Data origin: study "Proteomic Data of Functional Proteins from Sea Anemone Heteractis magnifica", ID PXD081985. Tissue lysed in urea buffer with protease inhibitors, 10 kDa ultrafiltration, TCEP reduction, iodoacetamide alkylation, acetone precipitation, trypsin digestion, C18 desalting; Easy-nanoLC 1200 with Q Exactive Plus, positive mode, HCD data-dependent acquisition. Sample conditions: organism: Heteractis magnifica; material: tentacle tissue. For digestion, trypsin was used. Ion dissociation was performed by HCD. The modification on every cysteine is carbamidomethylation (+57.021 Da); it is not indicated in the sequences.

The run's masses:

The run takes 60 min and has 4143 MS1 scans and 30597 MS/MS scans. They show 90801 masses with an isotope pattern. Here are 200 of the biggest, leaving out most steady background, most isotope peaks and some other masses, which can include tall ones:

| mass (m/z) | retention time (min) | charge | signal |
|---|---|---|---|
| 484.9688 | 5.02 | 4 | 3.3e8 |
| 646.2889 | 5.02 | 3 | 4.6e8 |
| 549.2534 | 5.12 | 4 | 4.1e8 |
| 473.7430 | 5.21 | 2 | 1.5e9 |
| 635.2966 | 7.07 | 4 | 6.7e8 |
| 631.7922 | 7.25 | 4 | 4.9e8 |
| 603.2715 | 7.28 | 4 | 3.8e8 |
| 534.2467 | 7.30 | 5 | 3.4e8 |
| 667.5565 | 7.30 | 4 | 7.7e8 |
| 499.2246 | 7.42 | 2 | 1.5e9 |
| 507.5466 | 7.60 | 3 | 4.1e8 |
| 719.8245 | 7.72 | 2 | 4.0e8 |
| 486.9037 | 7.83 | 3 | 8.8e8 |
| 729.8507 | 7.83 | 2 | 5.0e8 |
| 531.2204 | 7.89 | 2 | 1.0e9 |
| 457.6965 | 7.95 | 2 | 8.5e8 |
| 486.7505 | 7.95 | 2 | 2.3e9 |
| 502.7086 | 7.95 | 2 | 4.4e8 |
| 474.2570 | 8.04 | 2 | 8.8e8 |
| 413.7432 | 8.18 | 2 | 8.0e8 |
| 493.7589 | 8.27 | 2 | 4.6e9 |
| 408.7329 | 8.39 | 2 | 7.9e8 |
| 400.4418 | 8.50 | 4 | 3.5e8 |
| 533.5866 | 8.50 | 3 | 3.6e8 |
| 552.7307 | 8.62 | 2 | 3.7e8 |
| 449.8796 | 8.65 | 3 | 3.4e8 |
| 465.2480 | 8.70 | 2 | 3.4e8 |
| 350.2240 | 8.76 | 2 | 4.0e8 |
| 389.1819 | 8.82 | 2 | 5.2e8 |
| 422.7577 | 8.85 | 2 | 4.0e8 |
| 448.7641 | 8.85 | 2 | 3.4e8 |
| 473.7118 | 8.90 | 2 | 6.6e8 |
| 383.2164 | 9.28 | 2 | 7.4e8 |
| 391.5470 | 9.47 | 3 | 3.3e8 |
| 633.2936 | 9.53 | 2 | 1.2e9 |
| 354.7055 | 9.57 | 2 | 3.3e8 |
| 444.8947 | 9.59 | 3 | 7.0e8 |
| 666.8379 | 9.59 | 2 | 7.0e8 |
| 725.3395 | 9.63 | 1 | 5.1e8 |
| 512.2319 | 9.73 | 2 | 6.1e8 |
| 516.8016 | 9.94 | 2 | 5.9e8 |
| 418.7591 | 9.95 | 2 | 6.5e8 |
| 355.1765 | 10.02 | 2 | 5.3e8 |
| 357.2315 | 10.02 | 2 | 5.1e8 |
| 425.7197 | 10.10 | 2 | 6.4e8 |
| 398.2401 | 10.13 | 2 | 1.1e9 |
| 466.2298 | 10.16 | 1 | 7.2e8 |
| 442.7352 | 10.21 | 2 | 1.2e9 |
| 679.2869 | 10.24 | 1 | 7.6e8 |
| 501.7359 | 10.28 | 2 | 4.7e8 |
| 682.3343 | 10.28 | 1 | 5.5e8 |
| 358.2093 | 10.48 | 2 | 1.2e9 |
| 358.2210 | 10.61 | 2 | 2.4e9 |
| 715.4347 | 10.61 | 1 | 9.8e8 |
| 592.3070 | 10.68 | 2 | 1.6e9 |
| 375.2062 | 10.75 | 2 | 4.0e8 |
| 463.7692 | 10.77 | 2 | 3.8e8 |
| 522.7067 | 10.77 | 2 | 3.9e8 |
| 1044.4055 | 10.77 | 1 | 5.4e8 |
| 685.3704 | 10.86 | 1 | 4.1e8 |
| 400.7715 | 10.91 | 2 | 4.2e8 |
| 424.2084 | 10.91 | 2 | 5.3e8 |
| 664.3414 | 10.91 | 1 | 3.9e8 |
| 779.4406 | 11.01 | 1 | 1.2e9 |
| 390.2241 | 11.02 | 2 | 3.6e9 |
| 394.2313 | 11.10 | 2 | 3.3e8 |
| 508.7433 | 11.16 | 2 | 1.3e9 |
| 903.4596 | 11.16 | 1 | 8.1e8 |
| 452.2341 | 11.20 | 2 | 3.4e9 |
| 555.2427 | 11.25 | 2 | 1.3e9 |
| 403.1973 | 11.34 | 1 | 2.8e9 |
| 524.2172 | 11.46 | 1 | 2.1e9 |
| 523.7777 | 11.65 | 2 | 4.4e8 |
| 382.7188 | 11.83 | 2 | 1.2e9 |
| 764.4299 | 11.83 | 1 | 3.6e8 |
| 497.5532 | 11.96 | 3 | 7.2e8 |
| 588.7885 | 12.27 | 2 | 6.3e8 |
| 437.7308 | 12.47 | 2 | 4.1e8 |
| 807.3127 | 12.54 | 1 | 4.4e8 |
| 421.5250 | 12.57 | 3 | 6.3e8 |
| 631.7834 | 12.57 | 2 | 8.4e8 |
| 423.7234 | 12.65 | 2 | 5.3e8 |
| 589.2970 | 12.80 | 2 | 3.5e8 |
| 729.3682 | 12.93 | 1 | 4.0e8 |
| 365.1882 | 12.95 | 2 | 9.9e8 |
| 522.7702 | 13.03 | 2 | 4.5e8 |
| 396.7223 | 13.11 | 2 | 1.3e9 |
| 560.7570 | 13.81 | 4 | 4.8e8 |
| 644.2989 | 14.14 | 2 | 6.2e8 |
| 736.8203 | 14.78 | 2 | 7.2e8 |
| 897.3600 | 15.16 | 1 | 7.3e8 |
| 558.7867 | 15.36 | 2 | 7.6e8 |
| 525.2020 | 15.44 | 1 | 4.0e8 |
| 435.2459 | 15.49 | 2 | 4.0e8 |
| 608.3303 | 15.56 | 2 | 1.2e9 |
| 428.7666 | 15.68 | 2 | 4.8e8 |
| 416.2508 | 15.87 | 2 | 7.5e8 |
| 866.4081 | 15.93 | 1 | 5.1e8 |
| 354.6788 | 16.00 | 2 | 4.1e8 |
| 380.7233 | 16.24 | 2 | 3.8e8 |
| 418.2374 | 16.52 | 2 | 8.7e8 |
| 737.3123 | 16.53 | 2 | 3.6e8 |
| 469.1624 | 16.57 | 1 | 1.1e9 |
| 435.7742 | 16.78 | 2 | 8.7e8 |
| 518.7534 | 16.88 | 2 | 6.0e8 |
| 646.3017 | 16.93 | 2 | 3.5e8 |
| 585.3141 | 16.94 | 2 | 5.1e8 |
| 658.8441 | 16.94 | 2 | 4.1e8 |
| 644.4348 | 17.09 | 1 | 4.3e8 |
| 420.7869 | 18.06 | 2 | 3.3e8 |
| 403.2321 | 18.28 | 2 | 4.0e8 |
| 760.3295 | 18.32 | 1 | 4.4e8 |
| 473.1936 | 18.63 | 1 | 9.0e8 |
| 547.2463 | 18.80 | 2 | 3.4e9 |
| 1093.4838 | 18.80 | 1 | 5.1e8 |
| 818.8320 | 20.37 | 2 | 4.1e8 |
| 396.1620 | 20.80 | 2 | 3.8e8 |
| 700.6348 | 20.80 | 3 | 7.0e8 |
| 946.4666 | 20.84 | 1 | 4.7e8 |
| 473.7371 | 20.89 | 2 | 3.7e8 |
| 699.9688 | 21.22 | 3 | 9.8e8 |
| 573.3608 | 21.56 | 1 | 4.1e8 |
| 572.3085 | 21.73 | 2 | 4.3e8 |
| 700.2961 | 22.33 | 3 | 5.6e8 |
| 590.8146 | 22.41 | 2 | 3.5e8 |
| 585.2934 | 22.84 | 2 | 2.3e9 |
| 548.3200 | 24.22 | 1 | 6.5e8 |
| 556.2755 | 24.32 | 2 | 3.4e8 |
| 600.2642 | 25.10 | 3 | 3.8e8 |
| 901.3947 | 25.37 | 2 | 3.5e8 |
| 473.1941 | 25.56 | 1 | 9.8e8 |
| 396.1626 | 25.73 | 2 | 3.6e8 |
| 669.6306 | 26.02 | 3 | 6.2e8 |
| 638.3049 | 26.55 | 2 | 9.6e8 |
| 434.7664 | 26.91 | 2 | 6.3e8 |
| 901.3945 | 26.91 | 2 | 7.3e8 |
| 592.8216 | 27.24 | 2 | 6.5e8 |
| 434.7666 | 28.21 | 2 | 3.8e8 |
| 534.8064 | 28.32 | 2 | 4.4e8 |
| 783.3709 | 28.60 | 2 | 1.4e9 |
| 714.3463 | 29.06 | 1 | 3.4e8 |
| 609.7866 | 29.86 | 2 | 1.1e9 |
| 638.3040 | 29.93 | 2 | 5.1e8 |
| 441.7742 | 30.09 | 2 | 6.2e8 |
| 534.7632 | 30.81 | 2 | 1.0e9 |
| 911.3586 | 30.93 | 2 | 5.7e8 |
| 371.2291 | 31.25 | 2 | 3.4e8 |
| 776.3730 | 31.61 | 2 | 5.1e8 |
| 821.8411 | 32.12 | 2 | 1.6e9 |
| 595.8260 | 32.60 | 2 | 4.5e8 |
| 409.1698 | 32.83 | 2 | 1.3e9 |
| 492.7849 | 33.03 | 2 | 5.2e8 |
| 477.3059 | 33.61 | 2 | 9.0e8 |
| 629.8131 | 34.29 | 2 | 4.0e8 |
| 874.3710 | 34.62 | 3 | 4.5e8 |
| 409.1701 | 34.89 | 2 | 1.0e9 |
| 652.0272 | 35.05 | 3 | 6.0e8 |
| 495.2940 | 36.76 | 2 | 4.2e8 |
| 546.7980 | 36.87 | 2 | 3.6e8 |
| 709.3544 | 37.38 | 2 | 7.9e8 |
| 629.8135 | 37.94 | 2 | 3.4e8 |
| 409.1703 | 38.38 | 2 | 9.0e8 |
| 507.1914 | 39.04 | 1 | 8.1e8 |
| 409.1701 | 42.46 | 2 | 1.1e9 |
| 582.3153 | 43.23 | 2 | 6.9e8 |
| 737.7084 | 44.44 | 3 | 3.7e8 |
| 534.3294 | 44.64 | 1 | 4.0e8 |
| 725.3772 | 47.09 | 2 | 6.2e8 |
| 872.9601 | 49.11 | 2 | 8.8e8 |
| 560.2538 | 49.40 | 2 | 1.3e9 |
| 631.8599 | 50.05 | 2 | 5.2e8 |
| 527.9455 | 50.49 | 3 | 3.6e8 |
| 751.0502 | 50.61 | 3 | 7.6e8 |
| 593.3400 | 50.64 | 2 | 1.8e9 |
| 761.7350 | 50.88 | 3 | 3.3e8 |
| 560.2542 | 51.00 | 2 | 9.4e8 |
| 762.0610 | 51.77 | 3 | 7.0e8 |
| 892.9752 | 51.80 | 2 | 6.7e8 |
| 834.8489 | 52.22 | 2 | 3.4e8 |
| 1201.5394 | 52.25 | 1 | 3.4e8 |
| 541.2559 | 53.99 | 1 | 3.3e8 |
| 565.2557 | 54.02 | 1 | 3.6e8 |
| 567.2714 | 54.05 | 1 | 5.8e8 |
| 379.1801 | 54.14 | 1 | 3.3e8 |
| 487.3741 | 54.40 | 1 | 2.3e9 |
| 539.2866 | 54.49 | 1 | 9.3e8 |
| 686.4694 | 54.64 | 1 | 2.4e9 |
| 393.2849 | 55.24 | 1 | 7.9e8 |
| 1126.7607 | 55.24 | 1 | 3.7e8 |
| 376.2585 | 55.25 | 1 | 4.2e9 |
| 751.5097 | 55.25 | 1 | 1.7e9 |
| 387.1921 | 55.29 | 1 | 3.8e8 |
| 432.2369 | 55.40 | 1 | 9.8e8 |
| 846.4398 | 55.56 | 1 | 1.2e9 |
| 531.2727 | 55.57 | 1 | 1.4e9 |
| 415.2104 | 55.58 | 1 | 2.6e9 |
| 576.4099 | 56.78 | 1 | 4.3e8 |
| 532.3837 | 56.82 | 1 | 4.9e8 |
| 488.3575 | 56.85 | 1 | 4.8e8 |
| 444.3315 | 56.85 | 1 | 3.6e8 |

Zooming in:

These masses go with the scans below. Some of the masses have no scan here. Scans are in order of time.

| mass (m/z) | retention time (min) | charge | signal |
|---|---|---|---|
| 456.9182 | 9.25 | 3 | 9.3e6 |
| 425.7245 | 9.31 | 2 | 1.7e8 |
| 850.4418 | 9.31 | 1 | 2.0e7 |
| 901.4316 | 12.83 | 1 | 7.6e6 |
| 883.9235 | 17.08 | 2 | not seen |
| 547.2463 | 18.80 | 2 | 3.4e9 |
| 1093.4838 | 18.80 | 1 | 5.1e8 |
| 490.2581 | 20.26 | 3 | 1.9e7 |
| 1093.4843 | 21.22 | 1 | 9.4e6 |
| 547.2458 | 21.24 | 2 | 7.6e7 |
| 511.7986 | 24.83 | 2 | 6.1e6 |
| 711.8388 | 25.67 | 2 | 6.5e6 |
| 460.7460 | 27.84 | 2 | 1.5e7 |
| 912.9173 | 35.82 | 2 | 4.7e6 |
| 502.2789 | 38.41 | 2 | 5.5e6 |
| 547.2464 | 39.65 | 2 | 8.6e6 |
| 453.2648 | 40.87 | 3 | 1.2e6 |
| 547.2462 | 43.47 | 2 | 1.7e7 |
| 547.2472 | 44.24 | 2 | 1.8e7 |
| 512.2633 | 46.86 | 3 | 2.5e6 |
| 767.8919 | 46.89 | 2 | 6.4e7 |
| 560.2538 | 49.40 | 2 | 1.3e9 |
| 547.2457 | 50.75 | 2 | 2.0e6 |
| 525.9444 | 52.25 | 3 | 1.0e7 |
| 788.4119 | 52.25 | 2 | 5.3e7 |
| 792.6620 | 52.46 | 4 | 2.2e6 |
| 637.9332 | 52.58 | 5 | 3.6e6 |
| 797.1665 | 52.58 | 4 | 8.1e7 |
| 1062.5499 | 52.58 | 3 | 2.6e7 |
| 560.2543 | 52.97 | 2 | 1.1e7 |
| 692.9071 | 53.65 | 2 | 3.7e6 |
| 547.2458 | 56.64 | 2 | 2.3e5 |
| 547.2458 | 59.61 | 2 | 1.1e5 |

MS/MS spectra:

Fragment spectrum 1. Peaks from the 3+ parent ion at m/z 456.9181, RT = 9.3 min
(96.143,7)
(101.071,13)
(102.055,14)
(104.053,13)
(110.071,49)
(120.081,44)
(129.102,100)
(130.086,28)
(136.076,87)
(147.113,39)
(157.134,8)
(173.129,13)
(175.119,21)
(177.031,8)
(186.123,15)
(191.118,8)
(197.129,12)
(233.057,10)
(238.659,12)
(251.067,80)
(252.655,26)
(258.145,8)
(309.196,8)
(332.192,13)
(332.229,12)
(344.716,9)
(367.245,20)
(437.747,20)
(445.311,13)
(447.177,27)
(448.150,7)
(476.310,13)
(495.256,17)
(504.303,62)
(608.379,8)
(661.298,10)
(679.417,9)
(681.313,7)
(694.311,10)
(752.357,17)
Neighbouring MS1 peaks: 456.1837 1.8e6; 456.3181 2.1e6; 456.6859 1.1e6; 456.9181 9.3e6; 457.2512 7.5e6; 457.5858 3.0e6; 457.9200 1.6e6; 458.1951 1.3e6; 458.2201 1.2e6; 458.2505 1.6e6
Shortlist:
  RPLHIAADYGQK (0.99)
Peak annotations: Q immonium 101.071; H immonium 110.071; y1-H2O 129.102; y1-NH3 130.086; Y immonium 136.076; y1 147.113; b3-H2O²⁺ 175.119; b4²⁺ 252.655; y2-NH3 258.145; b5²⁺ 309.196; y3 332.192; b6²⁺ 344.716; b3 367.245; b8²⁺ 437.747; a4 476.310; y4 495.256; b4 504.303; y6 681.313; y7 752.357

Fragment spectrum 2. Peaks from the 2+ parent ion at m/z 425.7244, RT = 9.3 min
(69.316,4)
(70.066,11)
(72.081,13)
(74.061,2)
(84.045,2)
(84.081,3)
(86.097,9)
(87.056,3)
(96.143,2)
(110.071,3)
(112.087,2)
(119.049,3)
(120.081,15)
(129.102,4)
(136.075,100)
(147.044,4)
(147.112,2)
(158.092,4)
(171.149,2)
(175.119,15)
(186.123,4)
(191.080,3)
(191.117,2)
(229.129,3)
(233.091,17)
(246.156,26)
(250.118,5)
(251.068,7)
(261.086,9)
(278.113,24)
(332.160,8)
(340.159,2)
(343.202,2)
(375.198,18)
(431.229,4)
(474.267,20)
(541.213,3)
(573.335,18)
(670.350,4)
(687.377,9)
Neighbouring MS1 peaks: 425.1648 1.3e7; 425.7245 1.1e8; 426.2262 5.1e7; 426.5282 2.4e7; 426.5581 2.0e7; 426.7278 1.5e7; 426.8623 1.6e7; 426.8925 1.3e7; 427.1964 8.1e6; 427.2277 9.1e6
Shortlist:
  YNVVEAR (0.99)
Peak annotations: V immonium 72.081; E-H2O immonium 84.045; N immonium 87.056; R-NH3 immonium 112.087; Y immonium 136.075; y1-NH3 158.092; y1 175.119; y2-NH3 229.129; y2 246.156; a2 250.118; b2-NH3 261.086; b2 278.113; y3 375.198; y4 474.267; y5 573.335; y6-NH3 670.350; y6 687.377

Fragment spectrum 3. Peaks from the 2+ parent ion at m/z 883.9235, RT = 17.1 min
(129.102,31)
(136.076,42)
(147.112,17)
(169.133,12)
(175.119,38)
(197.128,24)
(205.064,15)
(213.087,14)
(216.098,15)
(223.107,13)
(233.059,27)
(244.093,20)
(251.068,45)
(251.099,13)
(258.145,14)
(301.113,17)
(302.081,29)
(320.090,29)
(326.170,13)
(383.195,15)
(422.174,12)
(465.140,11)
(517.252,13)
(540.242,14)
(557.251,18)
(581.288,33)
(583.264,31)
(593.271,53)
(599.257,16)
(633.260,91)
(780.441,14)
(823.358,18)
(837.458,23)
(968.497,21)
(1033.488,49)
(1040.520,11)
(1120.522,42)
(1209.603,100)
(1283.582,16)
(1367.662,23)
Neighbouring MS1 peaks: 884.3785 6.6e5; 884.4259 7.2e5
Shortlist:
  [Delta:H(2)C(2)]-LGEGENTMTKEEFQK (0.35)
  something else (0.65)
Peak annotations: y1-H2O 129.102; y1 147.112; a2 169.133; b2 197.128; y2-NH3 258.145; b3 326.170; b4 383.195

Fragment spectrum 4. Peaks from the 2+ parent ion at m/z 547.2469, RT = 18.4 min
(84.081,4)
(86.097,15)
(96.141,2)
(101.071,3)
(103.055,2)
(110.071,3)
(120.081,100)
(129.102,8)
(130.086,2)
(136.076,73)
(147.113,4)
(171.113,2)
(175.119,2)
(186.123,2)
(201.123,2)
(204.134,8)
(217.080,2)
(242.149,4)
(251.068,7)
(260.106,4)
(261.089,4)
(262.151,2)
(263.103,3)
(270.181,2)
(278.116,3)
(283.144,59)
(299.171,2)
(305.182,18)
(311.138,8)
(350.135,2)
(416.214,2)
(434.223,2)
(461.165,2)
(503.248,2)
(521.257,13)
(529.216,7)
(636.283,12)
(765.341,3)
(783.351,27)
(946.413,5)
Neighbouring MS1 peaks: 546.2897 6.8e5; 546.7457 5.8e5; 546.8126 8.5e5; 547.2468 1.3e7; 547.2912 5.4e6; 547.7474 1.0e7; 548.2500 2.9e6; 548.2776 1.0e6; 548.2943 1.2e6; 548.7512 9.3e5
Shortlist:
  FYFDSETGK (0.99)
Peak annotations: K-NH3 immonium 84.081; F immonium 120.081; y1-H2O 129.102; y1-NH3 130.086; Y immonium 136.076; y1 147.113; y2-H2O 186.123; y2 204.134; int SE 217.080; int FD 263.103; a2 283.144; y3 305.182; b2 311.138; int FDS 350.135; y4-H2O 416.214; y4 434.223; y5-H2O 503.248; y5 521.257; y6 636.283; y7-H2O 765.341; y7 783.351; y8 946.413

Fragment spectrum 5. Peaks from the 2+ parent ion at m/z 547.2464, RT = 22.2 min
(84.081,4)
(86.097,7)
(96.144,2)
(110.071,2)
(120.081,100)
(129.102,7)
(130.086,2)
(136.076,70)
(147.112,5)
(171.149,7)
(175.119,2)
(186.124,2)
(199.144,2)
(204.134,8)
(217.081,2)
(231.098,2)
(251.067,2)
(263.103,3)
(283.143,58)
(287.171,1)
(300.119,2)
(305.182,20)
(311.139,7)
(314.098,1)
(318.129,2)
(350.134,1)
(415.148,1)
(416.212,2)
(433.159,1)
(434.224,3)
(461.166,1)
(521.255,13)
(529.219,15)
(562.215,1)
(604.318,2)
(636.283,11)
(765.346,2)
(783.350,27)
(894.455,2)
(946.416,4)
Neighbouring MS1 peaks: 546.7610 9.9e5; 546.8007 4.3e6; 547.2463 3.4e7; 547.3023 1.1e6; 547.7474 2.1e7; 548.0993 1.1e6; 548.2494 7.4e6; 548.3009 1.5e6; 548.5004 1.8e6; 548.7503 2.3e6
The same precursor as scan 4, but 4 min later. Recurring here: that scan's y1, y2, y3, y4, y5, y6, y7 and y8.
Shortlist:
  FYFDSETGK (0.99)
Peak annotations: K-NH3 immonium 84.081; F immonium 120.081; y1-H2O 129.102; y1-NH3 130.086; Y immonium 136.076; y1 147.112; y2-H2O 186.124; y2 204.134; int SE 217.081; int ET 231.098; int FD 263.103; a2 283.143; y3-H2O 287.171; int SET-H2O 300.119; y3 305.182; b2 311.139; int SET 318.129; int FDS 350.134; y4-H2O 416.212; int DSET 433.159; y4 434.224; y5 521.255; y6 636.283; y7-H2O 765.346; y7 783.350; y8 946.416

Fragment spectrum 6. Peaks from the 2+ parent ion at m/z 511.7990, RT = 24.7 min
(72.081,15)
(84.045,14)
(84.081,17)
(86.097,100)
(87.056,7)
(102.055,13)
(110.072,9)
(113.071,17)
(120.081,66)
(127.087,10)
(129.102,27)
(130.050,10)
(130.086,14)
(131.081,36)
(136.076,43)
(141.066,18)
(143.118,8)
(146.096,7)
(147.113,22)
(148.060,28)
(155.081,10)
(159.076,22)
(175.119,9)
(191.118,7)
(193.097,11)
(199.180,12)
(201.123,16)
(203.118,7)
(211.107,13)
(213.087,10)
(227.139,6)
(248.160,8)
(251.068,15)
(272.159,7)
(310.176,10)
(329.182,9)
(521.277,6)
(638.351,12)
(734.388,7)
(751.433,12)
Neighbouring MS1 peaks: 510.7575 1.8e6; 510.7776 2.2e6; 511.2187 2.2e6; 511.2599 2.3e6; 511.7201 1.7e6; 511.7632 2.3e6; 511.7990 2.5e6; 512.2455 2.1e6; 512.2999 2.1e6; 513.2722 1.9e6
Shortlist:
  SALINTIYK (0.98)
Peak annotations: K-NH3 immonium 84.081; L/I immonium 86.097; N immonium 87.056; y1-H2O 129.102; y1-NH3 130.086; a2 131.081; Y immonium 136.076; b2-H2O 141.066; y1 147.113; b2 159.076; b3 272.159; y2 310.176; int INT 329.182; y5 638.351; y6 751.433

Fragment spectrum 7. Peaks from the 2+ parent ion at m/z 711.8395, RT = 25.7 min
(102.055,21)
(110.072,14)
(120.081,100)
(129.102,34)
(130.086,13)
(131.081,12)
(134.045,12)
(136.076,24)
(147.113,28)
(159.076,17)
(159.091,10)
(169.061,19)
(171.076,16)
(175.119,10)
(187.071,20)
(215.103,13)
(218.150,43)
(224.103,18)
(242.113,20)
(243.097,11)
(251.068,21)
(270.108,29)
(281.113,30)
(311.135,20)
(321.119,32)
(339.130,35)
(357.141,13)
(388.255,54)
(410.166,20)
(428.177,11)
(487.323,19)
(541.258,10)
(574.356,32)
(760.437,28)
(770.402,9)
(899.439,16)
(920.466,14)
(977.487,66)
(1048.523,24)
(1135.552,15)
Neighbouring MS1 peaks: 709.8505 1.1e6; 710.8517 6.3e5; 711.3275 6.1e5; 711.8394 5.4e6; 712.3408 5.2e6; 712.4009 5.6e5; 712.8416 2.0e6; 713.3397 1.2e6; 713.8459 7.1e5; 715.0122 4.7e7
Shortlist:
  EGTSAGCWSVGLAK (0.99)
Peak annotations: a1 102.055; y1-H2O 129.102; y1-NH3 130.086; y1 147.113; a2 159.076; W immonium 159.091; b2-H2O 169.061; b2 187.071; y2 218.150; b3-H2O 270.108; b4-H2O 357.141; y4 388.255; b5-H2O 428.177; y5 487.323; y6 574.356; y7 760.437; y8 920.466; y9 977.487; y10 1048.523; y11 1135.552

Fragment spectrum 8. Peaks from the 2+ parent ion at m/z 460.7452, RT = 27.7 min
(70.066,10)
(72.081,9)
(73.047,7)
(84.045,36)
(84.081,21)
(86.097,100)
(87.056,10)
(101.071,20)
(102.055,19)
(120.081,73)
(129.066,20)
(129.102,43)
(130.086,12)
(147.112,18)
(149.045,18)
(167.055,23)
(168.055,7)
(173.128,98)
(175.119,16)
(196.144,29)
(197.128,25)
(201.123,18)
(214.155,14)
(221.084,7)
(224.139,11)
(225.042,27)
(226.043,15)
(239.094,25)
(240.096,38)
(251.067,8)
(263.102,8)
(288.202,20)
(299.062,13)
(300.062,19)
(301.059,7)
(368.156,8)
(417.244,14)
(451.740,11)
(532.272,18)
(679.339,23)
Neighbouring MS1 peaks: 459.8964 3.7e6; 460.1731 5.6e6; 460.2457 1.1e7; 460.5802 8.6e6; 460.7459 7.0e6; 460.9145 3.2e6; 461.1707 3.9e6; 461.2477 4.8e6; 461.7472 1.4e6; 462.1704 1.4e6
Shortlist:
  QLFDELR (0.40)
  QIFDELR (0.40)
  QIFEDLR (0.15)
Peak annotations (best match): E-H2O immonium 84.045; L/I immonium 86.097; a1 101.071; E immonium 102.055; F immonium 120.081; y1 175.119; a2 214.155; b2-H2O 224.139; y2 288.202; y3 417.244; p-H2O²⁺ 451.740; y4 532.272; y5 679.339

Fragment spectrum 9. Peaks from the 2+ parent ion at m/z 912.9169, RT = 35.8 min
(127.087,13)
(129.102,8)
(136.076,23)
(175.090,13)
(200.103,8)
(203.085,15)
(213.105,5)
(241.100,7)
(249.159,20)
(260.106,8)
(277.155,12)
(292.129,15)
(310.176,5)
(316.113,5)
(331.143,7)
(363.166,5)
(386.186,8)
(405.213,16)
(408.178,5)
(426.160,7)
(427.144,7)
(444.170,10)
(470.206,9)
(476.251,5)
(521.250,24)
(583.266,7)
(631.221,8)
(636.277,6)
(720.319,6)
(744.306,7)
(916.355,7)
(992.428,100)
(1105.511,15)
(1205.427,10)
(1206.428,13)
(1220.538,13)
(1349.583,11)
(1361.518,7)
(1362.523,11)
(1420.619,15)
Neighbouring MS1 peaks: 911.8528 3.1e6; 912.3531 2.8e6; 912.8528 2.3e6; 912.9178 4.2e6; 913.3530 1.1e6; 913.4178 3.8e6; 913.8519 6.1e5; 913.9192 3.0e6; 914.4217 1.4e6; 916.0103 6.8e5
Shortlist: none found

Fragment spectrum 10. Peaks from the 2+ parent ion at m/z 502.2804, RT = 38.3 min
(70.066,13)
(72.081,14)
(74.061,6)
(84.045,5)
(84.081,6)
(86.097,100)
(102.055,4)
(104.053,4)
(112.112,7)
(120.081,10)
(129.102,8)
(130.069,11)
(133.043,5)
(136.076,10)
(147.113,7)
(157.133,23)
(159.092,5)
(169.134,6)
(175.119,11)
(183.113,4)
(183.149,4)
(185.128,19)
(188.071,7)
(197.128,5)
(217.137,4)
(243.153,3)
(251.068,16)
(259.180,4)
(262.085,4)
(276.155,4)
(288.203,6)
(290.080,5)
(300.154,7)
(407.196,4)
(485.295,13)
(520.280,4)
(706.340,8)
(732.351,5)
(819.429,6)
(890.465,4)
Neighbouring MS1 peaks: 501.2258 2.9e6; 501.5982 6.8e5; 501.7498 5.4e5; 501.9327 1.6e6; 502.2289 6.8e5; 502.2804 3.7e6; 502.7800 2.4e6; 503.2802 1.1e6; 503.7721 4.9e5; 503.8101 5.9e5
Shortlist:
  LAIADLMEK (0.99)
Peak annotations: E-H2O immonium 84.045; K-NH3 immonium 84.081; L/I immonium 86.097; E immonium 102.055; M immonium 104.053; y1-H2O 129.102; y1 147.113; a2 157.133; b2 185.128; y2 276.155; int IAD 300.154; y3 407.196; y4 520.280; y6 706.340; y7 819.429; y8 890.465

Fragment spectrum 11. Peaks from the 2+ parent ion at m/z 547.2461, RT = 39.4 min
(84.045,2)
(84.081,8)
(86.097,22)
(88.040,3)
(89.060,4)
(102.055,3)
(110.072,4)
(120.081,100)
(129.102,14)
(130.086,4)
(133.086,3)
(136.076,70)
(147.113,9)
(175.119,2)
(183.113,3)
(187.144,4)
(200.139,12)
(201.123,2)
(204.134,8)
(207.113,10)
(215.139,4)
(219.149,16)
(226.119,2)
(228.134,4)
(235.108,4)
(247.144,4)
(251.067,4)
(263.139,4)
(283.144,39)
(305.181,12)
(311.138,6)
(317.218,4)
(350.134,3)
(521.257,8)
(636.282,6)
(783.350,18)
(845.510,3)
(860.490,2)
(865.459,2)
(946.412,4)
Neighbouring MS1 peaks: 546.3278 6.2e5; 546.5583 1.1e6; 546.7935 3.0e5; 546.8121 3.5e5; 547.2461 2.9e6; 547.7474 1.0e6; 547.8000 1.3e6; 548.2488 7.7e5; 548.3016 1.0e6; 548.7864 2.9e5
The same precursor as scan 5, but 17 min later. The peaks in common include scan 5's b2, y1, y2, y3, y5, y6, y7 and y8.
Shortlist:
  FYFDSETGK (0.98)
Peak annotations: E-H2O immonium 84.045; K-NH3 immonium 84.081; D immonium 88.040; E immonium 102.055; F immonium 120.081; y1-H2O 129.102; y1-NH3 130.086; Y immonium 136.076; y1 147.113; y2 204.134; a2 283.144; y3 305.181; b2 311.138; int FDS 350.134; y5 521.257; y6 636.282; y7 783.350; y8 946.412

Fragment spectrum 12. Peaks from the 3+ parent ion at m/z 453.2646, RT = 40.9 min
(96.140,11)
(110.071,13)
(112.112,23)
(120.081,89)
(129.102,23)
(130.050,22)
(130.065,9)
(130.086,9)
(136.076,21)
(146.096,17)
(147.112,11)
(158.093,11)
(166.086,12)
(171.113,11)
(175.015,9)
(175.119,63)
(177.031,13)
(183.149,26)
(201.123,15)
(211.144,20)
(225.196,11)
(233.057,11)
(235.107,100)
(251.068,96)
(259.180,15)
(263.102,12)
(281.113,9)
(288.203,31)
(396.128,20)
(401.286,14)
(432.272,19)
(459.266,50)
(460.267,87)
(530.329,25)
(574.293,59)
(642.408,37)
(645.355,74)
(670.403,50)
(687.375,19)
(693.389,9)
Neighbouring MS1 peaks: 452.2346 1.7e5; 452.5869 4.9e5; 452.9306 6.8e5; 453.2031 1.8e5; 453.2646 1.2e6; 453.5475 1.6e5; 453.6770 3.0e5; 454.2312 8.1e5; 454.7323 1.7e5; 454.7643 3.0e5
Shortlist:
  RFGVPLLDGGAVR isolated at M+1 (0.90)
Peak annotations: F immonium 120.081; y1-NH3 158.093; y1 175.119; a4 432.272; y5 459.266; b4 460.267; y6 574.293; a6 642.408; b6 670.403; y7 687.375

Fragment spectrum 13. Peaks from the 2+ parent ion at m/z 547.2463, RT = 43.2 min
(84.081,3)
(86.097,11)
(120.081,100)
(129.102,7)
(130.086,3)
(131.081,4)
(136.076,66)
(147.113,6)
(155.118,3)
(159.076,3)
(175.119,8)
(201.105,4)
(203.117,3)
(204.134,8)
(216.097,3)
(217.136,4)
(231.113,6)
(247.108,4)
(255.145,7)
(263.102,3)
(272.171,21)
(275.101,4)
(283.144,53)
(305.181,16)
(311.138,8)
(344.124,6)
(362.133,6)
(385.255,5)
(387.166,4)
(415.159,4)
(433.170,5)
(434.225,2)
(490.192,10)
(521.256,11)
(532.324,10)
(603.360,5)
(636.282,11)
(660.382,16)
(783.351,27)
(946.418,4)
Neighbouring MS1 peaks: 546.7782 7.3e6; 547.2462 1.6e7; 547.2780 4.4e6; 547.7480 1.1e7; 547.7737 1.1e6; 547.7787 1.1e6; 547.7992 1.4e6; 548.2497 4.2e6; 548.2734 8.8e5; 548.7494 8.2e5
Same precursor as scan 5, but 21 min later. Shared peaks include scan 5's y1, y2, y3, y4, y5, y6, y7 and y8.
Shortlist:
  FYFDSETGK (0.99)
Peak annotations: K-NH3 immonium 84.081; F immonium 120.081; y1-H2O 129.102; y1-NH3 130.086; int TG-CO 131.081; Y immonium 136.076; y1 147.113; int TG 159.076; y2 204.134; int FD 263.102; a2 283.144; y3 305.181; b2 311.138; y4 434.225; y5 521.256; y6 636.282; y7 783.351; y8 946.418

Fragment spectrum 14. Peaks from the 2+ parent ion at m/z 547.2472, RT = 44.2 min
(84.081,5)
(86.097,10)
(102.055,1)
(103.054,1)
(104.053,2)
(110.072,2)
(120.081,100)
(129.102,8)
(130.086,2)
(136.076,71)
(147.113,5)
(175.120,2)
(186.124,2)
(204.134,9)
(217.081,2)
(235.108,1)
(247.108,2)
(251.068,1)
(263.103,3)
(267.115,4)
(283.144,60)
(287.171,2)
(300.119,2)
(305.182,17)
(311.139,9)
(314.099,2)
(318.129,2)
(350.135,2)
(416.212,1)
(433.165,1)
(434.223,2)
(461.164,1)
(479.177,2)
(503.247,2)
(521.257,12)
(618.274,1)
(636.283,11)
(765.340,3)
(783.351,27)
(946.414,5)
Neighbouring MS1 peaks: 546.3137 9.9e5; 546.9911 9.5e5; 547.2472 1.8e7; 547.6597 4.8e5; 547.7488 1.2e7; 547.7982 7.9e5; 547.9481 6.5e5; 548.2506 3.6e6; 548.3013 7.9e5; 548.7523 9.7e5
Same precursor as scan 4, but 26 min later. The peaks in common include that scan's y1, y2, y3, y4, y5, y6, y7 and y8.
Shortlist:
  FYFDSETGK (0.99)
Peak annotations: K-NH3 immonium 84.081; E immonium 102.055; F immonium 120.081; y1-H2O 129.102; y1-NH3 130.086; Y immonium 136.076; y1 147.113; y2-H2O 186.124; y2 204.134; int SE 217.081; int FD-CO 235.108; int FD 263.103; a2 283.144; y3-H2O 287.171; int SET-H2O 300.119; y3 305.182; b2 311.139; int SET 318.129; int FDS 350.135; y4-H2O 416.212; y4 434.223; int FDSE 479.177; y5-H2O 503.247; y5 521.257; y6-H2O 618.274; y6 636.283; y7-H2O 765.340; y7 783.351; y8 946.414

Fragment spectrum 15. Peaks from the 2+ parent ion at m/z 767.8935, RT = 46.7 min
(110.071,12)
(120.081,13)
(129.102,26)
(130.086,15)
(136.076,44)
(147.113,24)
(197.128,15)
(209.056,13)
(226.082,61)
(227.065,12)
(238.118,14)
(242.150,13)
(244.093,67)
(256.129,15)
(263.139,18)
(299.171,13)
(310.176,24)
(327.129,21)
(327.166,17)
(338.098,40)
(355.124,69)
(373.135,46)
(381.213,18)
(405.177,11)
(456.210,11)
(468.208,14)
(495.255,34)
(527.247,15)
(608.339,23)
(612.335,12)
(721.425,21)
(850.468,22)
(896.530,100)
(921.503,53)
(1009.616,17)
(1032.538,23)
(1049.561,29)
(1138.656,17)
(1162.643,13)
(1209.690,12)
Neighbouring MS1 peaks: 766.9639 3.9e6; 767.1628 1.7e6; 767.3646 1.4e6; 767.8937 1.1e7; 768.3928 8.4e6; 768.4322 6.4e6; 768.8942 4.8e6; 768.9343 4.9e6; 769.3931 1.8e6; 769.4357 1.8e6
Shortlist:
  ENELQAELLNAYK (0.99)
Peak annotations: y1-H2O 129.102; y1-NH3 130.086; Y immonium 136.076; y1 147.113; b2-H2O 226.082; b2-NH3 227.065; int LQ 242.150; b2 244.093; int LNA 299.171; y2 310.176; b3-H2O 355.124; b3 373.135; y3 381.213; b4-H2O 468.208; y4 495.255; y5 608.339; y6 721.425; y7 850.468; y8 921.503; y9-NH3 1032.538; y9 1049.561; y10 1162.643

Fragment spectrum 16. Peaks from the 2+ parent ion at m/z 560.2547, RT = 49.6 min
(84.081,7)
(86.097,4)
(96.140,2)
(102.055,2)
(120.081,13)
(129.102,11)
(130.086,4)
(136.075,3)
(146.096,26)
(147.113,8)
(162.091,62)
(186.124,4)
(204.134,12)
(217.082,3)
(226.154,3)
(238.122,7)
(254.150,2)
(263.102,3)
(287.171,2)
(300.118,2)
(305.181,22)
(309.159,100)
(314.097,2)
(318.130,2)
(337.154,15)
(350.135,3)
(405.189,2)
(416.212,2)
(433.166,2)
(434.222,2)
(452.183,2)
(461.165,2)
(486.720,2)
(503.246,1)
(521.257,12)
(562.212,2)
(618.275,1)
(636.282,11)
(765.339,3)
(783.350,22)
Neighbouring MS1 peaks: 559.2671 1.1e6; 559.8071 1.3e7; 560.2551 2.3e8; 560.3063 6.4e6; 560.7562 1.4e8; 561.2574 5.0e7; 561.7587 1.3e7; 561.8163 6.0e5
Against scan 14, this peptide measures about 26.01 Da heavier. Recurring here: that scan's y1, y2, y3, y4, y5, y6 and y7. Shifted by that mass: that scan's b2 to 337.154.
Shortlist:
  [Delta:H(2)C(2)]-FYFDSETGK (0.75)
  something else (0.25)
Peak annotations: K-NH3 immonium 84.081; E immonium 102.055; F immonium 120.081; y1-H2O 129.102; y1-NH3 130.086; Y immonium 136.075; a1 146.096; y1 147.113; y2-H2O 186.124; y2 204.134; int SE 217.082; int FD 263.102; y3-H2O 287.171; int SET-H2O 300.118; y3 305.181; a2 309.159; int SET 318.130; b2 337.154; int FDS 350.135; y4-H2O 416.212; y4 434.222; y5-H2O 503.246; y5 521.257; y6-H2O 618.275; y6 636.282; y7-H2O 765.339; y7 783.350

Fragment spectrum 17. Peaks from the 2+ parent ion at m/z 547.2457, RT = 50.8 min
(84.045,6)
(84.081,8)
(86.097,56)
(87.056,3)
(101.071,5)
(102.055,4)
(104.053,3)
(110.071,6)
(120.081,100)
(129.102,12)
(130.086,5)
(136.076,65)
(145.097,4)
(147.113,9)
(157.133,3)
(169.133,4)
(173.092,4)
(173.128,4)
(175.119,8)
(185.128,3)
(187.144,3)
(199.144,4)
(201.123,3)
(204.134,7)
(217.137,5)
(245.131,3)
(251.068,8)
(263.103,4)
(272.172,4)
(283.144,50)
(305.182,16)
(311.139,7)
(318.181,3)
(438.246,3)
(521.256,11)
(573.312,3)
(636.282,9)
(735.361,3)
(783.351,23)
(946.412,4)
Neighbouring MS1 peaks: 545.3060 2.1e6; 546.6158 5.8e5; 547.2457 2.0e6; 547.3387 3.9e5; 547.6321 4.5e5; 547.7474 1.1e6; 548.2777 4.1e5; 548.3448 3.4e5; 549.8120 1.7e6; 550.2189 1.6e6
The same precursor as scan 11, but 11 min later. The peaks in common include scan 11's b2, y1, y2, y3, y5, y6, y7 and y8.
Shortlist:
  FYFDSETGK (0.98)
Peak annotations: E-H2O immonium 84.045; K-NH3 immonium 84.081; E immonium 102.055; F immonium 120.081; y1-H2O 129.102; y1-NH3 130.086; Y immonium 136.076; y1 147.113; y2 204.134; int FD 263.103; a2 283.144; y3 305.182; b2 311.139; y5 521.256; y6 636.282; y7 783.351; y8 946.412

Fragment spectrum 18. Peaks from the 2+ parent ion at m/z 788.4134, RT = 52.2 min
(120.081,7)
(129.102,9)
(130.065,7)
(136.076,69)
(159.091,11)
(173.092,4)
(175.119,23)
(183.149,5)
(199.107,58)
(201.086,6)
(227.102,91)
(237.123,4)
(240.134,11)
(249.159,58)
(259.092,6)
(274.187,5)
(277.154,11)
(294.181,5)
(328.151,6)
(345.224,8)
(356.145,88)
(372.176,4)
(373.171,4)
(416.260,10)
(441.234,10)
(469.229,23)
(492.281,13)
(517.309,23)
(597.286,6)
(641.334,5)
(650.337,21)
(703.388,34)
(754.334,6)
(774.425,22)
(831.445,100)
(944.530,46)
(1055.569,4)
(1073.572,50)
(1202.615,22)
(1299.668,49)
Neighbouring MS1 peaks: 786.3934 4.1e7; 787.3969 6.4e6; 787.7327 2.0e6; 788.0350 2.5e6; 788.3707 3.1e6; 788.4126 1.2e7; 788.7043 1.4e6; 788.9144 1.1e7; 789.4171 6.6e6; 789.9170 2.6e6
Shortlist:
  YLPEELGAWTAAVR (0.99)
Peak annotations: Y immonium 136.076; W immonium 159.091; int TA 173.092; y1 175.119; int PE-CO 199.107; int PE 227.102; a2 249.159; int EE 259.092; y2 274.187; b2 277.154; y3 345.224; int PEE 356.145; int EEL 372.176; y4 416.260; int LPEE 469.229; y5 517.309; int PEELGA 597.286; y12-H2O²⁺ 641.334; y12²⁺ 650.337; y6 703.388; y7 774.425; y8 831.445; y9 944.530; y10-H2O 1055.569; y10 1073.572; y11 1202.615; y12 1299.668

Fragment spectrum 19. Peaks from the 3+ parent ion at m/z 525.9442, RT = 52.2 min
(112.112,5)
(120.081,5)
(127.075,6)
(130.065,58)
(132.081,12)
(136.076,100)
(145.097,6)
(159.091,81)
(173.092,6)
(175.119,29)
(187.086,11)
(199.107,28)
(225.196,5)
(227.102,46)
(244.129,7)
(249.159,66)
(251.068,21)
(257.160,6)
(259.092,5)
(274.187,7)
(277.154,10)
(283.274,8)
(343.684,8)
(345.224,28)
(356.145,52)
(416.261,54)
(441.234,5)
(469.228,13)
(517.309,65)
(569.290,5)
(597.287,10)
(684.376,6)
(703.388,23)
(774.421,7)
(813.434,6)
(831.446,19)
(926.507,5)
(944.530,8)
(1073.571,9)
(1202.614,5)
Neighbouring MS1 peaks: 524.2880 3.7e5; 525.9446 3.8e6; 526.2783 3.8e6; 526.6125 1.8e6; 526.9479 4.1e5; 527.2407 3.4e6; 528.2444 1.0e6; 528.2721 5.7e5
Same neutral mass as scan 18, at another charge and at about the same time. The peaks in common include that scan's y4, y5, y6, y7, y8, y9, y10 and y11.
Shortlist:
  YLPEELGAWTAAVR (0.99)
Peak annotations: Y immonium 136.076; int TA-CO 145.097; W immonium 159.091; int TA 173.092; y1 175.119; int PE-CO 199.107; int PE 227.102; int TAA 244.129; a2 249.159; y2-NH3 257.160; int EE 259.092; y2 274.187; b2 277.154; y6-NH3²⁺ 343.684; y3 345.224; int PEE 356.145; y4 416.261; int LPEE 469.228; y5 517.309; int PEELGA 597.287; y6 703.388; y7 774.421; y8-H2O 813.434; y8 831.446; y9 944.530; y10 1073.571; y11 1202.614

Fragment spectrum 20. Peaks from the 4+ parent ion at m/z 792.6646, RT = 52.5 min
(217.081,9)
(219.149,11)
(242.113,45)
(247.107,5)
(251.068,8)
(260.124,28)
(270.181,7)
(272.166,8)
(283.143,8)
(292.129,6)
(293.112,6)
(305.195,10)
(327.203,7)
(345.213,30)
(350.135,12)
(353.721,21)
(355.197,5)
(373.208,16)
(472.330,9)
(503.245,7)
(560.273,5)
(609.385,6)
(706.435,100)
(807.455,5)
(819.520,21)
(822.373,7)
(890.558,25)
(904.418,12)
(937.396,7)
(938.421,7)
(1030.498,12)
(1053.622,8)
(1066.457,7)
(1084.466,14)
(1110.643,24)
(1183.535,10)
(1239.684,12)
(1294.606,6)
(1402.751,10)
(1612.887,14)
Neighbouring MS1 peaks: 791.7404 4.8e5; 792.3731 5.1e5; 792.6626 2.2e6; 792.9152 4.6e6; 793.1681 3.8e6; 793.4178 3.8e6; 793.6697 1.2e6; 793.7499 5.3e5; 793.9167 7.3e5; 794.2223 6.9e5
Shortlist:
  TTGIVFDS[Dehydrated]GDGVSHTVPIYEGYALPHAILR (0.10)
  TTGIVFDSGDGVS[Dehydrated]HTVPIYEGYALPHAILR (0.10)
  TTGIVFD[Dehydrated]SGDGVSHTVPIYEGYALPHAILR (0.10)
  TTGIVFDSGD[Dehydrated]GVSHTVPIYEGYALPHAILR (0.10)
  something else (0.60)
Peak annotations (best match): b3-H2O 242.113; b3 260.124; int GIV 270.181; int GYA 292.129; int YE 293.112; y5²⁺ 305.195; a4 345.213; int YEG 350.135; y6²⁺ 353.721; b4-H2O 355.197; b4 373.208; int PIYEG 560.273; y5 609.385; y6 706.435; y7 819.520; y8 890.558; y9 1053.622; y10 1110.643; y11 1239.684; y12 1402.751; y14 1612.887

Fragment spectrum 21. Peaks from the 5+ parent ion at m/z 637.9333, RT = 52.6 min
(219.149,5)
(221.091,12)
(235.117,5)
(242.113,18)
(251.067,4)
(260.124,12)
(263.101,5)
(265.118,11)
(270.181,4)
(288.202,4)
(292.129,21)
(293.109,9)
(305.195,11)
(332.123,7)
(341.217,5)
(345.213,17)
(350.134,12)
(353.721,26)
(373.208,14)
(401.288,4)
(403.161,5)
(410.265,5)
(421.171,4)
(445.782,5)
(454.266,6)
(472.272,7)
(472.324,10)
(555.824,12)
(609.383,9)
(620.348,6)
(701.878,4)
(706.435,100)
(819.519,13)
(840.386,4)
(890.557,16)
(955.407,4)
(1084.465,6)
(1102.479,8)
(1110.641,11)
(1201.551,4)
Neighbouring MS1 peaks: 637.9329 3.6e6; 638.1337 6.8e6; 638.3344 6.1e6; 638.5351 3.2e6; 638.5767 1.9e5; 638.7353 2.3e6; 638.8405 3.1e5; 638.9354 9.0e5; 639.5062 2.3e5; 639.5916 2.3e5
Shortlist:
  TTGIVFDSGDGVSHTVPIYEGYALPHAILR (0.90)
Peak annotations: int GY 221.091; int PH 235.117; b3-H2O 242.113; b3 260.124; int FD 263.101; int GIV 270.181; y2 288.202; int GYA 292.129; y5²⁺ 305.195; int FDS-H2O 332.123; a4 345.213; int FDS 350.134; y6²⁺ 353.721; b4 373.208; y3 401.288; y7²⁺ 410.265; int EGYA 421.171; y8²⁺ 445.782; b5-H2O 454.266; b5 472.272; y4 472.324; y10²⁺ 555.824; y5 609.383; y11²⁺ 620.348; y12²⁺ 701.878; y6 706.435; y7 819.519; y8 890.557; y10 1110.641

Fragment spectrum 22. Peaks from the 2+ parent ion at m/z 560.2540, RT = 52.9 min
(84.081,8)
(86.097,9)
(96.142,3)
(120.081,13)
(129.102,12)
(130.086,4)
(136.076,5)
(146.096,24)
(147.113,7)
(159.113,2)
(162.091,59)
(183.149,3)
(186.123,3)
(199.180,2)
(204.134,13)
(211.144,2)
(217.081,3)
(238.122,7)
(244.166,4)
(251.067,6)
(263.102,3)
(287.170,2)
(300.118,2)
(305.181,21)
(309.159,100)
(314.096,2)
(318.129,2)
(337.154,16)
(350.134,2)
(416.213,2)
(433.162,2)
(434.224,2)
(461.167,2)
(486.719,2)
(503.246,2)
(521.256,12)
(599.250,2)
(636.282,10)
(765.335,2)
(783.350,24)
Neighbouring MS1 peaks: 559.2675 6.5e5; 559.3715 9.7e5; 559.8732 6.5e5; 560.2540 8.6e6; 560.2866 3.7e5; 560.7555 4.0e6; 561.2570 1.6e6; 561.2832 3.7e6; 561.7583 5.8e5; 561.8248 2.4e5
Relative to scan 14, the neutral mass is about 26.01 Da heavier. Shared peaks include that scan's y1, y2, y3, y4, y5, y6 and y7. Shifted by that mass: scan 14's b2 to 337.154.
Shortlist:
  [Delta:H(2)C(2)]-FYFDSETGK (0.75)
  something else (0.25)
Peak annotations: K-NH3 immonium 84.081; F immonium 120.081; y1-H2O 129.102; y1-NH3 130.086; Y immonium 136.076; a1 146.096; y1 147.113; y2-H2O 186.123; y2 204.134; int SE 217.081; int FD 263.102; y3-H2O 287.170; int SET-H2O 300.118; y3 305.181; a2 309.159; int SET 318.129; b2 337.154; int FDS 350.134; y4-H2O 416.213; y4 434.224; y5-H2O 503.246; y5 521.256; b4 599.250; y6 636.282; y7-H2O 765.335; y7 783.350

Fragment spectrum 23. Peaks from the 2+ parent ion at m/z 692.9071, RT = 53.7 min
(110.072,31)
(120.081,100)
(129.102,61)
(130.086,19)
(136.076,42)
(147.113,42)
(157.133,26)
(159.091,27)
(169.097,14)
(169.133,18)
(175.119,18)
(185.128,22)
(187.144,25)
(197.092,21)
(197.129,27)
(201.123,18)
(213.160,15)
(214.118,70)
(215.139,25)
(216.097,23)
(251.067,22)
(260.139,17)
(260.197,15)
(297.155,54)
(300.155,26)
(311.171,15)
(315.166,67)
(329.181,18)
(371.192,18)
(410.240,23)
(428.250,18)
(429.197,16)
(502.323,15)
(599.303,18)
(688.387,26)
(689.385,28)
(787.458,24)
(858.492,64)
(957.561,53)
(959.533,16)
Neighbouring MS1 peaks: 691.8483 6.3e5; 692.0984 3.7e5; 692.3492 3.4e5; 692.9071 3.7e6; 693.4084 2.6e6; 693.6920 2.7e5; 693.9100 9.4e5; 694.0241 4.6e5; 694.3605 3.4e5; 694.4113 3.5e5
Shortlist:
  VNTLVAVADELIK (0.99)
Peak annotations: y1-H2O 129.102; y1-NH3 130.086; y1 147.113; int TL-CO 187.144; b2-NH3 197.092; int TL-H2O 197.129; int LV 213.160; b2 214.118; int TL 215.139; int NT 216.097; y2 260.197; b3-H2O 297.155; int NTL-H2O 311.171; b3 315.166; int NTL 329.181; b4-H2O 410.240; b4 428.250; int ADEL 429.197; y4 502.323; y6 688.387; y7 787.458; y8 858.492; y9 957.561

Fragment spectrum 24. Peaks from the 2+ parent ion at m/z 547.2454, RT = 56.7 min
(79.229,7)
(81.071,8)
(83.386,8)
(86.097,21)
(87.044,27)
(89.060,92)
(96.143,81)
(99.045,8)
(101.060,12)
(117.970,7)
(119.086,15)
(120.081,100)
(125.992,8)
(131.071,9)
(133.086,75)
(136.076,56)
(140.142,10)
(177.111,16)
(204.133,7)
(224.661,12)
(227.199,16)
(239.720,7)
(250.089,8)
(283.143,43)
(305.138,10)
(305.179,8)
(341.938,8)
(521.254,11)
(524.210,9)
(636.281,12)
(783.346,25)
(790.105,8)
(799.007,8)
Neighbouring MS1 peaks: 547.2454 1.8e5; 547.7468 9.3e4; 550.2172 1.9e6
Same precursor as scan 17, but 6 min later. Recurring here: that scan's y2, y3, y5, y6 and y7.
Shortlist:
  FYFDSETGK (0.90)
Peak annotations: F immonium 120.081; Y immonium 136.076; y2 204.133; a2 283.143; y3 305.179; y5 521.254; y6 636.281; y7 783.346

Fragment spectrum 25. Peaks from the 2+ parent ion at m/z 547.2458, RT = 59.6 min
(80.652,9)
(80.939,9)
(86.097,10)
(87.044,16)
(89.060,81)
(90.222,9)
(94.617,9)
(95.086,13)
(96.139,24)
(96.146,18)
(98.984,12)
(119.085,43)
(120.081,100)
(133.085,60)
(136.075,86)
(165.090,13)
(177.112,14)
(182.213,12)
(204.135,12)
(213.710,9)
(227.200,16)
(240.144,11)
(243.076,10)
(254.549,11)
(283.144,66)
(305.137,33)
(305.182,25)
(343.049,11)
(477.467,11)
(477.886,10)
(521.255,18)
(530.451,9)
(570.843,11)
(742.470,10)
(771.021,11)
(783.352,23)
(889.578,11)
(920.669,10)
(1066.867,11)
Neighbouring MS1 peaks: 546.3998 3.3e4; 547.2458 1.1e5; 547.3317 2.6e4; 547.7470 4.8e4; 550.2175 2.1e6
Same precursor as scan 17, but 9 min later. Shared peaks include that scan's y2, y3, y5 and y7.
Shortlist:
  FYFDSETGK (0.75)
  something else (0.25)
Peak annotations: F immonium 120.081; Y immonium 136.075; y2 204.135; a2 283.144; y3 305.182; y5 521.255; y7 783.352

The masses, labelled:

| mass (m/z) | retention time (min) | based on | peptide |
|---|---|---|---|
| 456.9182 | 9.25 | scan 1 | RPLHIAADYGQK |
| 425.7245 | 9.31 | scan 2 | YNVVEAR |
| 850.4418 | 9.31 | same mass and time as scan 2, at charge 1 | YNVVEAR |
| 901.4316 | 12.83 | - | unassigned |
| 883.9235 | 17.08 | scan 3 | [Delta:H(2)C(2)]-LGEGENTMTKEEFQK (only a guess) |
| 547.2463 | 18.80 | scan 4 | FYFDSETGK |
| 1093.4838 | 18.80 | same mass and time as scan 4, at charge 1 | FYFDSETGK |
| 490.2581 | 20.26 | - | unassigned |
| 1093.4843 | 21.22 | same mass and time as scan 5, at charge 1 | FYFDSETGK |
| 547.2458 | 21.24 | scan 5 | FYFDSETGK |
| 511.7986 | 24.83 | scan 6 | SALINTIYK |
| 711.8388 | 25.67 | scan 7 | EGTSAGCWSVGLAK |
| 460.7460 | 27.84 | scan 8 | QLFDELR (only a guess) |
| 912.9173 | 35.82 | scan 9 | unassigned |
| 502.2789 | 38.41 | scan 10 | LAIADLMEK |
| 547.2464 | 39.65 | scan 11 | FYFDSETGK |
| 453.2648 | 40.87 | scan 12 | RFGVPLLDGGAVR isolated at M+1 |
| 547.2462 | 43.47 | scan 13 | FYFDSETGK |
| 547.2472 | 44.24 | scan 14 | FYFDSETGK |
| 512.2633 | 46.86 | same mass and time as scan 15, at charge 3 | ENELQAELLNAYK |
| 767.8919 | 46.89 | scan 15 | ENELQAELLNAYK |
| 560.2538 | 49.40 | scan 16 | [Delta:H(2)C(2)]-FYFDSETGK (uncertain) |
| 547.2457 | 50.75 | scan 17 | FYFDSETGK |
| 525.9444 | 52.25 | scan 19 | YLPEELGAWTAAVR |
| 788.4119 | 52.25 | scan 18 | YLPEELGAWTAAVR |
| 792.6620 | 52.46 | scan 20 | TTGIVFDS[Dehydrated]GDGVSHTVPIYEGYALPHAILR (only a guess) |
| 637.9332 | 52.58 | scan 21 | TTGIVFDSGDGVSHTVPIYEGYALPHAILR |
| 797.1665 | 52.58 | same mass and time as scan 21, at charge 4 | TTGIVFDSGDGVSHTVPIYEGYALPHAILR |
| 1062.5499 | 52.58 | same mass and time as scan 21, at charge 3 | TTGIVFDSGDGVSHTVPIYEGYALPHAILR |
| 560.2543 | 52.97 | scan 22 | [Delta:H(2)C(2)]-FYFDSETGK (uncertain) |
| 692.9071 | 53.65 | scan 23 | VNTLVAVADELIK |
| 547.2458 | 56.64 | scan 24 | FYFDSETGK |
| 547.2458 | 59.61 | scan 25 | FYFDSETGK (uncertain) |